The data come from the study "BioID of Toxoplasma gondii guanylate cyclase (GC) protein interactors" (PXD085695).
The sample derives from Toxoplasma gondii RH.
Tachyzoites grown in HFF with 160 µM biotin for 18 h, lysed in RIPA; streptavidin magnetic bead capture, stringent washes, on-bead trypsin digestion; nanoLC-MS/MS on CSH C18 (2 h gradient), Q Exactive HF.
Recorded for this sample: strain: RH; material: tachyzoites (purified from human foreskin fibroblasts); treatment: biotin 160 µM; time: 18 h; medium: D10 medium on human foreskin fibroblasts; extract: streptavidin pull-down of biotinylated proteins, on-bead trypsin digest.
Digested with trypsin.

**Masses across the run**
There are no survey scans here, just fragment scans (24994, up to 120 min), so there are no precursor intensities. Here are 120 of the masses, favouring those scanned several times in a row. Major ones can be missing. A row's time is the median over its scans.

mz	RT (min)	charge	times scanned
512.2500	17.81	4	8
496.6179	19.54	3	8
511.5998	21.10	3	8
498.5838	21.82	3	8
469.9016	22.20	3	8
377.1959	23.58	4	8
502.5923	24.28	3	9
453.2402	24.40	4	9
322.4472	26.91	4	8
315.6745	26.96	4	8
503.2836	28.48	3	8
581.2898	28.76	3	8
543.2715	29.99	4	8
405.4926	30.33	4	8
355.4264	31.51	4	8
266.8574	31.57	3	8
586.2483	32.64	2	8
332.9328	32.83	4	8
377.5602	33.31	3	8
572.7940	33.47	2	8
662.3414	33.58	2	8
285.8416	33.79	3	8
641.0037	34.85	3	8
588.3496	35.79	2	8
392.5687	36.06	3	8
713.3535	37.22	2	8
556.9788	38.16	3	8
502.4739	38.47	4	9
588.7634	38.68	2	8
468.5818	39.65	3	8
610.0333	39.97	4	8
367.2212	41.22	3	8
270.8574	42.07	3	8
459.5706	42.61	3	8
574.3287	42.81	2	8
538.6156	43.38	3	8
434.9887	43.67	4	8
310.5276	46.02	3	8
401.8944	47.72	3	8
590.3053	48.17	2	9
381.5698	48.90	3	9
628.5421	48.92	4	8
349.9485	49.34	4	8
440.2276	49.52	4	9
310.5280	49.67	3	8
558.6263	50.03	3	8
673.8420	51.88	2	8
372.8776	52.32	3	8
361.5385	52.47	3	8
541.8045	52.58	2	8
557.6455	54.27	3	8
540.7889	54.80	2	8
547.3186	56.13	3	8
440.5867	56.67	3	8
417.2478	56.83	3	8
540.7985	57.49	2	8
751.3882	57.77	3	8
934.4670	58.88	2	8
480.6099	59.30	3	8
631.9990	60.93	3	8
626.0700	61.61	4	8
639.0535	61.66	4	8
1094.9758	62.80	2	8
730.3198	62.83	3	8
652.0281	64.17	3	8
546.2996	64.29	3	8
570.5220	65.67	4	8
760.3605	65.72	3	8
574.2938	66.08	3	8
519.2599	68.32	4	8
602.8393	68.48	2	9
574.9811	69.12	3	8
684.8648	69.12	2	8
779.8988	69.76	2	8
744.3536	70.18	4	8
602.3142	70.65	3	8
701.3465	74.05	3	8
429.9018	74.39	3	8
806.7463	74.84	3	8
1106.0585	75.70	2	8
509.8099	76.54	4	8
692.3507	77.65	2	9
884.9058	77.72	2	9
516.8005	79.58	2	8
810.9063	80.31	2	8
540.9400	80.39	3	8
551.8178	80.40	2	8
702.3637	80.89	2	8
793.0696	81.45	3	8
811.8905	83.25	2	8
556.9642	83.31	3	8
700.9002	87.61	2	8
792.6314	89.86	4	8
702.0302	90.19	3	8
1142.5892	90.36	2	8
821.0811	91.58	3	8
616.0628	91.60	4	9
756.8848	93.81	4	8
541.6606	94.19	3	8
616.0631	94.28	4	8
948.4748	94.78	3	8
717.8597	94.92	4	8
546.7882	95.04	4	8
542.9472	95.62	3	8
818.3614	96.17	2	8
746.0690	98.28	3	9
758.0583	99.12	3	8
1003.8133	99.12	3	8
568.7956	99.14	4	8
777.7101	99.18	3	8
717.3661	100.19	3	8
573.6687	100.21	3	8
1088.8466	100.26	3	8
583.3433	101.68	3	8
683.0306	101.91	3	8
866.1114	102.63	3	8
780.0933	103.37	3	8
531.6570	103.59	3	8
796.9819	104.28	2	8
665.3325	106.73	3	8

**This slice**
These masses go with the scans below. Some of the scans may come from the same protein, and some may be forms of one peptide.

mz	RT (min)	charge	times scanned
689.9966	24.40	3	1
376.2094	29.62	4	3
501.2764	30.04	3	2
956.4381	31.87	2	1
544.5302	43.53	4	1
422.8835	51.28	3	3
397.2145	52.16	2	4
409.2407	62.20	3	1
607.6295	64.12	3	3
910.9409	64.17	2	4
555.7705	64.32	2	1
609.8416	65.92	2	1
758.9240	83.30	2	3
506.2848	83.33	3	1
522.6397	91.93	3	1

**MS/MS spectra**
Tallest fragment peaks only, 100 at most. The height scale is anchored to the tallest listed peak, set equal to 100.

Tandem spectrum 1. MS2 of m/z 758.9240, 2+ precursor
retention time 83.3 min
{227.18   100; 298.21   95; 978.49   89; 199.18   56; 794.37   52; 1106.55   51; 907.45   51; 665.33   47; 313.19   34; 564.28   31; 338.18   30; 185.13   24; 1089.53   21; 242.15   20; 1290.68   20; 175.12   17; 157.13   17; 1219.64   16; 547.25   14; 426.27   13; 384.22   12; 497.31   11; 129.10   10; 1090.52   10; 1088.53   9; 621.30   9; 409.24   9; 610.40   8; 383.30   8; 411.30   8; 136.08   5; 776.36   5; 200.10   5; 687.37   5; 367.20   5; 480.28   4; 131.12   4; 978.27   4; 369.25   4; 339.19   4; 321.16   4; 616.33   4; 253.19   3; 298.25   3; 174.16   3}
Fragment ions: {"b2": 227.18, "b3": 298.21, "y8": 978.49, "a2": 199.18, "y6": 794.37, "y9": 1106.55, "y7": 907.45, "y5": 665.33, "int ALQ": 313.19, "y4": 564.28, "y2": 338.18, "int LA": 185.13, "y9-NH3": 1089.53, "int LQ": 242.15, "y11": 1290.68, "y1": 175.12, "int LA-CO": 157.13, "y10": 1219.64, "y4-NH3": 547.25, "int LALQ": 426.27, "int ALQA": 384.22, "y9-H2O": 1088.53, "b6": 610.40, "a4": 383.30, "b4": 411.30, "Imm-Y": 136.08, "y6-H2O": 776.36, "int QA": 200.10, "y2-NH3": 321.16}
Best hit: LLALQAIETPEYR, 0.99
From: Rhoptry protein 4 (ROP4, Q5Y808)

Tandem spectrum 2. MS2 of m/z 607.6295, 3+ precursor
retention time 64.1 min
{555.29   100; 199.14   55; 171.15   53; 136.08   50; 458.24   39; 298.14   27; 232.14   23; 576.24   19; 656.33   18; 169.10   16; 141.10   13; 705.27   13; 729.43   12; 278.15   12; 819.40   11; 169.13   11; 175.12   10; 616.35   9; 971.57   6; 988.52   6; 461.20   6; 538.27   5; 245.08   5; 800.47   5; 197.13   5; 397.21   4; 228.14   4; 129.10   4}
Fragment ions: {"y5": 555.29, "b2": 199.14, "a2": 171.15, "Imm-Y": 136.08, "y4": 458.24, "int PAE": 298.14, "y2": 232.14, "y6": 656.33, "int PA": 169.10, "int PA-CO": 141.10, "int PAEYDE": 705.27, "y5^2": 278.15, "y7": 819.40, "int VP-CO": 169.13, "y1": 175.12, "int PAEY": 461.20, "y5-NH3": 538.27, "int DE": 245.08, "int VP": 197.13, "int VPAE": 397.21}
Best hit: VVVPAEYDEYTPPEGR, 0.90
From: Rhoptry protein 4 (ROP4, Q5Y808)

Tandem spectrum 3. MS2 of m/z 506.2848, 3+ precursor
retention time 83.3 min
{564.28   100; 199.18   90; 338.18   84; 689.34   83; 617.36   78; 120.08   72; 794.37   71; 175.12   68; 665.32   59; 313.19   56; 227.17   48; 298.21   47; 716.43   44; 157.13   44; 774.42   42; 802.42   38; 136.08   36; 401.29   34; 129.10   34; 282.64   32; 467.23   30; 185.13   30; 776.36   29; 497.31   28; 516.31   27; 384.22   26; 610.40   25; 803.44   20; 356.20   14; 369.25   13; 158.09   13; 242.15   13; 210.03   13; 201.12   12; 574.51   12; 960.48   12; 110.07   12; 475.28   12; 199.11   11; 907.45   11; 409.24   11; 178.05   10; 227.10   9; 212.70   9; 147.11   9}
Same neutral mass as scan 1, in a different charge state and at about the same time. Shared peaks include that scan's b3, b6, y1, y2, y4, y5, y6 and y7.
Fragment ions: {"y4": 564.28, "a2": 199.18, "y2": 338.18, "y6": 794.37, "y1": 175.12, "y5": 665.32, "int ALQ": 313.19, "b2": 227.17, "b3": 298.21, "int LA-CO": 157.13, "Imm-Y": 136.08, "y4^2": 282.64, "y3": 467.23, "int LA": 185.13, "y6-H2O": 776.36, "int ALQA": 384.22, "b6": 610.40, "y1-NH3": 158.09, "int LQ": 242.15, "y8-H2O": 960.48, "int TP": 199.11, "y7": 907.45, "int PE": 227.10}
Best hit: LLALQAIETPEYR, 0.99
From: Rhoptry protein 4 (ROP4, Q5Y808)

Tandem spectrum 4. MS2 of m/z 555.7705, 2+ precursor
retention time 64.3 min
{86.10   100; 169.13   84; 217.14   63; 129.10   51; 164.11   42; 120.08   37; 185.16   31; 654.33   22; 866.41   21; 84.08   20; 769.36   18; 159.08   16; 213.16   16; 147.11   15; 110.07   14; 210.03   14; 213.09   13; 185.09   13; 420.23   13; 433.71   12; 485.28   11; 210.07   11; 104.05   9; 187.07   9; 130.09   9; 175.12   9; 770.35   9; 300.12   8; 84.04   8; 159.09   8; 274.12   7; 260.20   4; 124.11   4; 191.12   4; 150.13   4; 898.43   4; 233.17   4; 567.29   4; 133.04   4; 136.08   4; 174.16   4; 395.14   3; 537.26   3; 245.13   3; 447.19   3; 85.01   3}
Fragment ions: {"Imm-L/I": 86.10, "a2": 217.14, "y1-H2O": 129.10, "Imm-F": 120.08, "y5": 654.33, "y7": 866.41, "Imm-K-NH3": 84.08, "y6": 769.36, "y1": 147.11, "int PD": 213.09, "int PD-CO": 185.09, "y3": 420.23, "y7^2": 433.71, "Imm-M": 104.05, "y1-NH3": 130.09, "int PDS": 300.12, "int C(+57.02)L": 274.12, "y2": 260.20, "y4": 567.29, "Imm-C(cam)": 133.04, "int SFC(+57.02)": 395.14, "b2": 245.13, "int PDSF": 447.19}
Best hit: IMPDSFC(+57.02)LK, 0.99
From: Rhoptry protein 4 (ROP4, Q5Y808)

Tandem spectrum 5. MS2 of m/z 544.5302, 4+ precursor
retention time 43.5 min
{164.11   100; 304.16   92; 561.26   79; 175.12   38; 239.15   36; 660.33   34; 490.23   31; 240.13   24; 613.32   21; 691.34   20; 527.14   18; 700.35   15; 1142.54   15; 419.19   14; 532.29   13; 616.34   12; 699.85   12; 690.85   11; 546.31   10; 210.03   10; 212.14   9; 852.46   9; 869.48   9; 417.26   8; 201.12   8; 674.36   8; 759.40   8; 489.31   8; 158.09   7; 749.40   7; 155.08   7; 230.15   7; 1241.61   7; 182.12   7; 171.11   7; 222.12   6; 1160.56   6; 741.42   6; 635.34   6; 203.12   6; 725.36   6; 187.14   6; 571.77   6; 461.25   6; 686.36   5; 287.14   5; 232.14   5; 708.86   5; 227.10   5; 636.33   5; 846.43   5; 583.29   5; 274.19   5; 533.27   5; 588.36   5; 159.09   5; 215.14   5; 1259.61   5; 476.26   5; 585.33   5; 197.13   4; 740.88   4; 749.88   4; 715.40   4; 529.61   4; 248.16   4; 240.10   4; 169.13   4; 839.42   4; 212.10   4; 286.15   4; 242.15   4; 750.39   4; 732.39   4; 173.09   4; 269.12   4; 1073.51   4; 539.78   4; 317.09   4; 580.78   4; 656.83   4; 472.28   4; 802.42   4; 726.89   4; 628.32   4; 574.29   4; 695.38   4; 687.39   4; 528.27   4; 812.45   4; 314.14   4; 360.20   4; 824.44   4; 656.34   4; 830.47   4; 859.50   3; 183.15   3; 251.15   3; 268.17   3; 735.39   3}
Fragment ions: {"y2": 304.16, "y5": 561.26, "y1": 175.12, "b2-H2O": 239.15, "y6": 660.33, "y4": 490.23, "b2-NH3": 240.13, "int PGIAHH": 613.32, "b13-NH3^2": 700.35, "y3": 419.19, "b13-H2O^2": 699.85, "b8-NH3": 852.46, "b8": 869.48, "y7": 759.40, "y1-NH3": 158.09, "int PG": 155.08, "int GI": 171.11, "y2-NH3": 287.14, "b13^2": 708.86, "int PE": 227.10, "y8": 846.43, "b11-NH3^2": 583.29, "int PGIAH": 476.26, "b14-NH3^2": 749.88, "b7-NH3": 715.40, "y2-H2O": 286.15, "int GIA": 242.15, "b10-NH3^2": 539.78, "b12-NH3^2": 656.83, "int PES": 314.14, "b12-H2O^2": 656.34, "int PGI": 268.17}
Best hit: QKPGIAHHPESFSVVAADER, 0.90
From: Rhoptry protein 4 (ROP4, Q5Y808)

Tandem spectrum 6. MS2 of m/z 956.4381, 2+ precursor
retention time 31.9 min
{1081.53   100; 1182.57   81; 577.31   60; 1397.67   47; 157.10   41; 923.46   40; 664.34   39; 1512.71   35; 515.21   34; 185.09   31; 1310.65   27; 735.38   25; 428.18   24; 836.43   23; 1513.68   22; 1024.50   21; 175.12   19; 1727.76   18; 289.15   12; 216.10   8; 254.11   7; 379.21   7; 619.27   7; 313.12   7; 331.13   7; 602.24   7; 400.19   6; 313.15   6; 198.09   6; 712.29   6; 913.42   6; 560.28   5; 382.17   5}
Fragment ions: {"y11": 1081.53, "y12": 1182.57, "y5": 577.31, "y14": 1397.67, "a2": 157.10, "y9": 923.46, "y6": 664.34, "y15": 1512.71, "b5": 515.21, "b2": 185.09, "y13": 1310.65, "y7": 735.38, "int PSQD": 428.18, "y8": 836.43, "y10": 1024.50, "y1": 175.12, "y17": 1727.76, "int SQ": 216.10, "b3-H2O": 254.11, "y3": 379.21, "int SQD-H2O": 313.12, "int SQD": 331.13, "b6": 602.24, "b4": 400.19, "int PSQ": 313.15, "int SQ-H2O": 198.09, "b7-H2O": 712.29, "y5-NH3": 560.28, "b4-H2O": 382.17}
Best hit: SPSQDSQTGTSTASPTGFR, 0.99
From: Rhoptry protein 4 (ROP4, Q5Y808)

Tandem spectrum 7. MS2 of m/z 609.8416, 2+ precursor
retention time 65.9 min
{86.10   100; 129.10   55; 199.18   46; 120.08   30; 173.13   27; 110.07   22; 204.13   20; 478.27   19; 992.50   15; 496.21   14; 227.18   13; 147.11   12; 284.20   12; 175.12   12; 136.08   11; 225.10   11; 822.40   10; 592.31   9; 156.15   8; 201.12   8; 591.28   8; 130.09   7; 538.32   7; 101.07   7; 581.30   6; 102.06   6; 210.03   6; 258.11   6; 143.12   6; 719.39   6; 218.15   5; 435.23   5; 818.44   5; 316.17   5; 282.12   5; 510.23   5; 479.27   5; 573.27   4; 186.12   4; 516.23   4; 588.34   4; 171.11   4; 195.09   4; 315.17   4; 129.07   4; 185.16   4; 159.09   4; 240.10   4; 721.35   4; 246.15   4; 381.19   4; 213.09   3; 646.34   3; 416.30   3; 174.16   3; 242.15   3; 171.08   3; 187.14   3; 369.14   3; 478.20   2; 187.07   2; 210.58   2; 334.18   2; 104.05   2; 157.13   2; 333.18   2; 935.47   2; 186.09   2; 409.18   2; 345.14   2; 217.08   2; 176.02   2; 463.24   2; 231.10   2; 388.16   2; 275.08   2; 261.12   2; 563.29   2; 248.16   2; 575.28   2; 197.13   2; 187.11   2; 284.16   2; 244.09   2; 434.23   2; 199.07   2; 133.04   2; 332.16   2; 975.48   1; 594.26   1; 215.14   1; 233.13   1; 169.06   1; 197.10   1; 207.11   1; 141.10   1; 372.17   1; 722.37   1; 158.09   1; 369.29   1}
Fragment ions: {"Imm-L/I": 86.10, "y1-H2O": 129.10, "a2": 199.18, "y4": 478.27, "y9": 992.50, "b2": 227.18, "y1": 147.11, "b3": 284.20, "Imm-Y": 136.08, "y7": 822.40, "y5": 592.31, "y2-NH3": 201.12, "y1-NH3": 130.09, "Imm-E": 102.06, "y2": 218.15, "y6": 721.35, "y8": 935.47, "int TEN": 345.14, "y5-NH3": 575.28, "int PYA": 332.16, "y9-NH3": 975.48}
Best hit: LLGLTENPYAK, 0.99
From: Armadillo/beta-catenin family repeat-containing protein (BN1205_013090, A0A0F7UST5)

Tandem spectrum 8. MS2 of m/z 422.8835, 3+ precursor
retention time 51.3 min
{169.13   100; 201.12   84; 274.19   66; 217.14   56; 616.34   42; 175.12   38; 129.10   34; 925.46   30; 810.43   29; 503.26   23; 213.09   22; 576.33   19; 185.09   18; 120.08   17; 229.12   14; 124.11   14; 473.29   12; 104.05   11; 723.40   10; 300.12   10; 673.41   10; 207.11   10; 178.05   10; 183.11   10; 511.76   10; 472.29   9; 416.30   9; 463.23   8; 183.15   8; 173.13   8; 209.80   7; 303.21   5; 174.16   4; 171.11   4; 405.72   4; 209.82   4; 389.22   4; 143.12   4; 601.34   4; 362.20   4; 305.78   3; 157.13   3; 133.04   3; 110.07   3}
Against scan 4, the neutral mass is about 156.10 Da heavier. Shifted by that mass: that scan's y1 to 303.21 (y2 here), y2 to 416.30 (y3 here), y3 to 576.33 (y4 here), y4 to 723.40 (y5 here), y5 to 810.43 (y6 here).
Fragment ions: {"a2": 217.14, "y1": 175.12, "y7": 925.46, "y6": 810.43, "y4": 576.33, "Imm-F": 120.08, "Imm-M": 104.05, "y5": 723.40, "int PDS": 300.12, "y8^2": 511.76, "y3": 416.30, "y7^2": 463.23, "y2": 303.21, "y6^2": 405.72, "y5^2": 362.20, "Imm-C(cam)": 133.04}
Best hit: IMPDSFC(+57.02)LKR, 0.99
From: Rhoptry protein 4 (ROP4, Q5Y808)

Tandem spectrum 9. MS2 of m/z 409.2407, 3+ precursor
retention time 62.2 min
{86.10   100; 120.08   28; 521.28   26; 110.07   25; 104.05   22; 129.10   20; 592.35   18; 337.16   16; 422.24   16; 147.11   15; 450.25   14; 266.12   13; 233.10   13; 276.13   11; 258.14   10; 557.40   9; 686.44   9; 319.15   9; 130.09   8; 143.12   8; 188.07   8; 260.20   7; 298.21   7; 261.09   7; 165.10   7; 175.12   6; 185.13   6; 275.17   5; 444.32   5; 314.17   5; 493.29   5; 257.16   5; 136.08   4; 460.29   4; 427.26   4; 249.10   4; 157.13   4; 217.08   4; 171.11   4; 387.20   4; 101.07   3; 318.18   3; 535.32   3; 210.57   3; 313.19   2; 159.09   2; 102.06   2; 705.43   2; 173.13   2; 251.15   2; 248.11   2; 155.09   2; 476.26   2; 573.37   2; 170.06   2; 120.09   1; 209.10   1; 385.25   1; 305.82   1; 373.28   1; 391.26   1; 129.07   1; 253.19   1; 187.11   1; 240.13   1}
Fragment ions: {"Imm-L/I": 86.10, "Imm-F": 120.08, "b5": 521.28, "Imm-H": 110.07, "y1-H2O": 129.10, "y5": 592.35, "b3": 337.16, "y3": 422.24, "y1": 147.11, "b4": 450.25, "b2": 266.12, "int FQ": 276.13, "y2-NH3": 258.14, "b3-H2O": 319.15, "y1-NH3": 130.09, "int IG-CO": 143.12, "int LAI": 298.21, "int AL": 185.13, "y2": 275.17, "a5": 493.29, "y2-H2O": 257.16, "b2-NH3": 249.10, "int AL-CO": 157.13, "int IG": 171.11, "Imm-Q": 101.07, "int GLF": 318.18, "y4": 535.32, "int QAL": 313.19, "y6": 705.43, "b2-H2O": 248.11}
Best hit: HQALAIGLFQK, 0.99
From: a variant or close relative of Rhoptry protein 4 (ROP4, Q5Y808)
Probably co-isolated: MELALIK (2+, m/z 409.25): y2 260.20, b2 261.09, y3 373.28, y4 444.32, y5 557.40, y6 686.44

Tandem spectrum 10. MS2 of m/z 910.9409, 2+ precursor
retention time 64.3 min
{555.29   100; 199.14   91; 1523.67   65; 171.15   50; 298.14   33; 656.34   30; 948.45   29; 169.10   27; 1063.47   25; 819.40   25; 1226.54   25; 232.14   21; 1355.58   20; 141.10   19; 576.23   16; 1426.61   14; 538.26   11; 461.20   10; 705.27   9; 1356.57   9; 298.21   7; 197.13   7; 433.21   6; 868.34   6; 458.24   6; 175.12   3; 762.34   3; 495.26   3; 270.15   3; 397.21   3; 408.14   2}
Same neutral mass as scan 2, in a different charge state and at about the same time. Recurring here: scan 2's b2, y1, y2, y4, y5, y6 and y7.
Fragment ions: {"y5": 555.29, "b2": 199.14, "y13": 1523.67, "a2": 171.15, "int PAE": 298.14, "y6": 656.34, "y8": 948.45, "int PA": 169.10, "y9": 1063.47, "y7": 819.40, "y10": 1226.54, "y2": 232.14, "y11": 1355.58, "int PA-CO": 141.10, "int PAEYD": 576.23, "y12": 1426.61, "y5-NH3": 538.26, "int PAEY": 461.20, "int PAEYDE": 705.27, "b3": 298.21, "int VP": 197.13, "y4": 458.24, "y1": 175.12, "y13^2": 762.34, "int VPAE": 397.21, "int EYD": 408.14}
Best hit: VVVPAEYDEYTPPEGR, 0.99
From: Rhoptry protein 4 (ROP4, Q5Y808)

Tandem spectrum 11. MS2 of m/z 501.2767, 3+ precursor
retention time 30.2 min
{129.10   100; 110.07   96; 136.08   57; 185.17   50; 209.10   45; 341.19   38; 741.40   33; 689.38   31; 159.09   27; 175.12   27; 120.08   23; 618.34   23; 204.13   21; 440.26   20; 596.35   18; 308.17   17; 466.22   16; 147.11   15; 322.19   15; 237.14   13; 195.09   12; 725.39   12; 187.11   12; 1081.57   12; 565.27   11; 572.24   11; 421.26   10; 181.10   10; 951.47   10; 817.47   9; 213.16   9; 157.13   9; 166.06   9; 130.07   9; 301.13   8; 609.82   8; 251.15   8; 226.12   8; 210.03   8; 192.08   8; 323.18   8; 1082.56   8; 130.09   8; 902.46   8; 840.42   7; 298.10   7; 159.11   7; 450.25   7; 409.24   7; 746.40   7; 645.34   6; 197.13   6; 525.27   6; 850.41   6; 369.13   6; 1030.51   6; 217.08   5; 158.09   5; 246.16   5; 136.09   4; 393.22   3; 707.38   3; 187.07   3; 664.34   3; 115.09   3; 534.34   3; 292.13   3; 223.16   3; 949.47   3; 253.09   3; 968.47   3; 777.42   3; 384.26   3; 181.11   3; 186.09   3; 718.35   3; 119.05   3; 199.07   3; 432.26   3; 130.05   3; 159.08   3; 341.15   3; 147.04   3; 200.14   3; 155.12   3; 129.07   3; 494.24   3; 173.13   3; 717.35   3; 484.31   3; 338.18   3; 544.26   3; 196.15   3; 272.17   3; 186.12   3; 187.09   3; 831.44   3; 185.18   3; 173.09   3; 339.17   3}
Fragment ions: {"y1-H2O": 129.10, "Imm-H": 110.07, "a2": 185.17, "y3": 341.19, "y2": 204.13, "y4": 440.26, "y6": 596.35, "int VAH": 308.17, "y1": 147.11, "int AHL": 322.19, "y7": 725.39, "y2-NH3": 187.11, "y10": 1081.57, "b4": 421.26, "y9-NH3": 951.47, "b2": 213.16, "y11^2": 609.82, "b6-NH3^2": 323.18, "y1-NH3": 130.09, "y8": 840.42, "int AHLQ": 450.25, "y12^2": 645.34, "y7-H2O": 707.38, "b5": 534.34, "y9": 968.47, "b7": 777.42, "int HLQD": 494.24, "y2-H2O": 186.12}
Best hit: LVAHLQDEGVVHGK, 0.99
From: Rhoptry protein 4 (ROP4, Q5Y808)

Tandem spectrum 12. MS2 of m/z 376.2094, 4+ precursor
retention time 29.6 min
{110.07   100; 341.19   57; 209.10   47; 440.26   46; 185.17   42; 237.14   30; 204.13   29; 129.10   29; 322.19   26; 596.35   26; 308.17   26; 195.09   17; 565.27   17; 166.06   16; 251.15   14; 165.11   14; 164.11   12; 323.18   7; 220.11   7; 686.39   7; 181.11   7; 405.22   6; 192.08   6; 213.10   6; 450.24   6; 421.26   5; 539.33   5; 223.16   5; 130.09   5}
The same neutral mass as scan 11, in a different charge state. The peaks in common include scan 11's b4, y2, y3, y4 and y6.
Fragment ions: {"Imm-H": 110.07, "y3": 341.19, "int AH": 209.10, "y4": 440.26, "a2": 185.17, "int VH": 237.14, "y2": 204.13, "y1-H2O": 129.10, "int AHL": 322.19, "y6": 596.35, "int VAH": 308.17, "int HG": 195.09, "int HL": 251.15, "b6-NH3^2": 323.18, "int AH-CO": 181.11, "int AHLQ": 450.24, "b4": 421.26, "y5": 539.33, "int HL-CO": 223.16, "y1-NH3": 130.09}
Best hit: LVAHLQDEGVVHGK, 0.90
From: Rhoptry protein 4 (ROP4, Q5Y808)

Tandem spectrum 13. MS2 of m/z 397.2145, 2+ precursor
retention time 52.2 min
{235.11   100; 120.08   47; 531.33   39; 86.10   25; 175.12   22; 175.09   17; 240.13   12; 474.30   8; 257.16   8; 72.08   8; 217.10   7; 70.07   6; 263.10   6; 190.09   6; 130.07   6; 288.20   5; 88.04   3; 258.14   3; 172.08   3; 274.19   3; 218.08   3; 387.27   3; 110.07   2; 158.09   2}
Fragment ions: {"a2": 235.11, "Imm-F": 120.08, "y5": 531.33, "Imm-L/I": 86.10, "y1": 175.12, "int GSL-H2O": 240.13, "y4": 474.30, "y2-NH3": 257.16, "Imm-V": 72.08, "b2": 263.10, "a1": 88.04, "int GSL": 258.14, "y2": 274.19, "y3": 387.27, "y1-NH3": 158.09}
Best hit: DFGSLVR, 0.98
From: Rhoptry protein 4 (ROP4, Q5Y808)

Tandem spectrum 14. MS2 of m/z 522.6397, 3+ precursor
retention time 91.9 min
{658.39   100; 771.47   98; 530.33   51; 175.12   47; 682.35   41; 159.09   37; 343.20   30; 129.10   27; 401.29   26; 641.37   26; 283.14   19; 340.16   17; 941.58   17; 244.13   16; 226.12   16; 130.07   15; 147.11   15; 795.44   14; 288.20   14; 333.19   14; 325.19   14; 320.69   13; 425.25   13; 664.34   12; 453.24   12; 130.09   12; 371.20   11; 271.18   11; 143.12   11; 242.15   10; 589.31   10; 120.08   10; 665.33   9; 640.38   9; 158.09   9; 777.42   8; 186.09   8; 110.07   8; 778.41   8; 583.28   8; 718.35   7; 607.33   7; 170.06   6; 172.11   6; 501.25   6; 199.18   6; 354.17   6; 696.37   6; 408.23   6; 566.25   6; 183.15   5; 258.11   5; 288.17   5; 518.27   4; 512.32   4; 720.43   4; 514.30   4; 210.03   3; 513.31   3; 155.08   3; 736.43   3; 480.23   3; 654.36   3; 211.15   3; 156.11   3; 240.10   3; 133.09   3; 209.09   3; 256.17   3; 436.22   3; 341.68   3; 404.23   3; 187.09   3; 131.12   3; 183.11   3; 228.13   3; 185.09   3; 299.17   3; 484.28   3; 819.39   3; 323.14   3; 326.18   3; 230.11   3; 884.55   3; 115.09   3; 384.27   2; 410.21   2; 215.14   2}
Fragment ions: {"y5": 658.39, "y6": 771.47, "y4": 530.33, "y1": 175.12, "b7": 682.35, "b3": 343.20, "y3": 401.29, "y5-NH3": 641.37, "int PGQ": 283.14, "int PGQG": 340.16, "y8": 941.58, "b2": 244.13, "b2-H2O": 226.12, "b8": 795.44, "y2": 288.20, "b3-H2O": 325.19, "y5-H2O^2": 320.69, "b7-H2O": 664.34, "int PGQGI": 453.24, "int IQE": 371.20, "y2-NH3": 271.18, "int IQ": 242.15, "b7-NH3": 665.33, "y5-H2O": 640.38, "y1-NH3": 158.09, "b8-H2O": 777.42, "int GQ": 186.09, "b8-NH3": 778.41, "int QE": 258.11, "y4-H2O": 512.32, "y4-NH3": 513.31, "int PG": 155.08, "a7": 654.36, "int QE-H2O": 240.10, "b7^2": 341.68, "int QGI": 299.17, "int IIQE": 484.28, "b3-NH3": 326.18, "int QE-CO": 230.11, "y7": 884.55}
Best hit: DKVPGQGIIQEILR, 0.99
From: Rhoptry protein 4 (ROP4, Q5Y808)

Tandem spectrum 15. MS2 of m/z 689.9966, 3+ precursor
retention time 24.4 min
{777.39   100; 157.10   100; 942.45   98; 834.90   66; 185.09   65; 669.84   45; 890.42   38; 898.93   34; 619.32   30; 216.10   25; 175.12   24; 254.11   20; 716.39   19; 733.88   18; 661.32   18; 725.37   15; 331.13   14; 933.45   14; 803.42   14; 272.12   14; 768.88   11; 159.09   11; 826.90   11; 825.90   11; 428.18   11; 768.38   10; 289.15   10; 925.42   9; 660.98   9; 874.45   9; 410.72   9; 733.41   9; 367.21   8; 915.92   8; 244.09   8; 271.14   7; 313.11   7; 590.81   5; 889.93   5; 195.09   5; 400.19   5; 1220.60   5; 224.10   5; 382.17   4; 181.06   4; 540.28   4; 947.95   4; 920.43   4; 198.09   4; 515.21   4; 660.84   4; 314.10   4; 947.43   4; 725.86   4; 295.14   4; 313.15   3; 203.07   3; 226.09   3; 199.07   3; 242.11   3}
Relative to scan 6, the neutral mass is about 156.11 Da heavier. Recurring here: scan 6's b2, b4, b5 and y1. Moved by the same mass: scan 6's y5 to 733.41 (y6 here).
Fragment ions: {"y15^2": 777.39, "a2": 157.10, "y18^2": 942.45, "y16^2": 834.90, "b2": 185.09, "y13^2": 669.84, "y17-NH3^2": 890.42, "y17^2": 898.93, "y12^2": 619.32, "int SQ": 216.10, "y1": 175.12, "b3-H2O": 254.11, "y6-NH3": 716.39, "y14^2": 733.88, "y13-NH3^2": 661.32, "y14-NH3^2": 725.37, "int SQD": 331.13, "y18-H2O^2": 933.45, "y7-NH3": 803.42, "b3": 272.12, "y15-NH3^2": 768.88, "y16-H2O^2": 825.90, "int PSQD": 428.18, "y15-H2O^2": 768.38, "y19^3": 660.98, "y8-NH3": 874.45, "y7^2": 410.72, "y6": 733.41, "y6^2": 367.21, "int QD": 244.09, "int SQD-H2O": 313.11, "y11^2": 590.81, "y17-H2O^2": 889.93, "b4": 400.19, "y12-NH3": 1220.60, "b4-H2O": 382.17, "y10^2": 540.28, "int SQ-H2O": 198.09, "b5": 515.21, "y13-H2O^2": 660.84, "b19^2": 947.43, "int PSQ-H2O": 295.14, "int PSQ": 313.15, "int DS": 203.07}
Best hit: SPSQDSQTGTSTASPTGFRR, 0.99
From: Rhoptry protein 4 (ROP4, Q5Y808)

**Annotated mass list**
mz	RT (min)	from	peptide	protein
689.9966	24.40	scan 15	SPSQDSQTGTSTASPTGFRR	ROP4
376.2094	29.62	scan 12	LVAHLQDEGVVHGK	ROP4
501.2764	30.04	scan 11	LVAHLQDEGVVHGK	ROP4
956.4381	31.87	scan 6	SPSQDSQTGTSTASPTGFR	ROP4
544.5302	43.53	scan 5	QKPGIAHHPESFSVVAADER	ROP4
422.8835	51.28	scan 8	IMPDSFC(+57.02)LKR	ROP4
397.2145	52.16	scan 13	DFGSLVR	ROP4
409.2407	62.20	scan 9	HQALAIGLFQK	a variant or close relative of ROP4
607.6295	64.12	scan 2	VVVPAEYDEYTPPEGR	ROP4
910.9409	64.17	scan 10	VVVPAEYDEYTPPEGR	ROP4
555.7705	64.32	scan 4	IMPDSFC(+57.02)LK	ROP4
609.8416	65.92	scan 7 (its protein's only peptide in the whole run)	LLGLTENPYAK	Armadillo/beta-catenin family repeat-containing protein (A0A0F7UST5) (rests on one peptide)
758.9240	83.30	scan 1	LLALQAIETPEYR	ROP4
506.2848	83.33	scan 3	LLALQAIETPEYR	ROP4
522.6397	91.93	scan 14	DKVPGQGIIQEILR	ROP4

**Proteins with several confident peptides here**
- Scans 1, 2, 3, 4, 5, 6, 8, 9, 10, 11, 12, 13, 14 and 15: 11 peptides of Rhoptry protein 4 (ROP4, Q5Y808) or of its close relatives.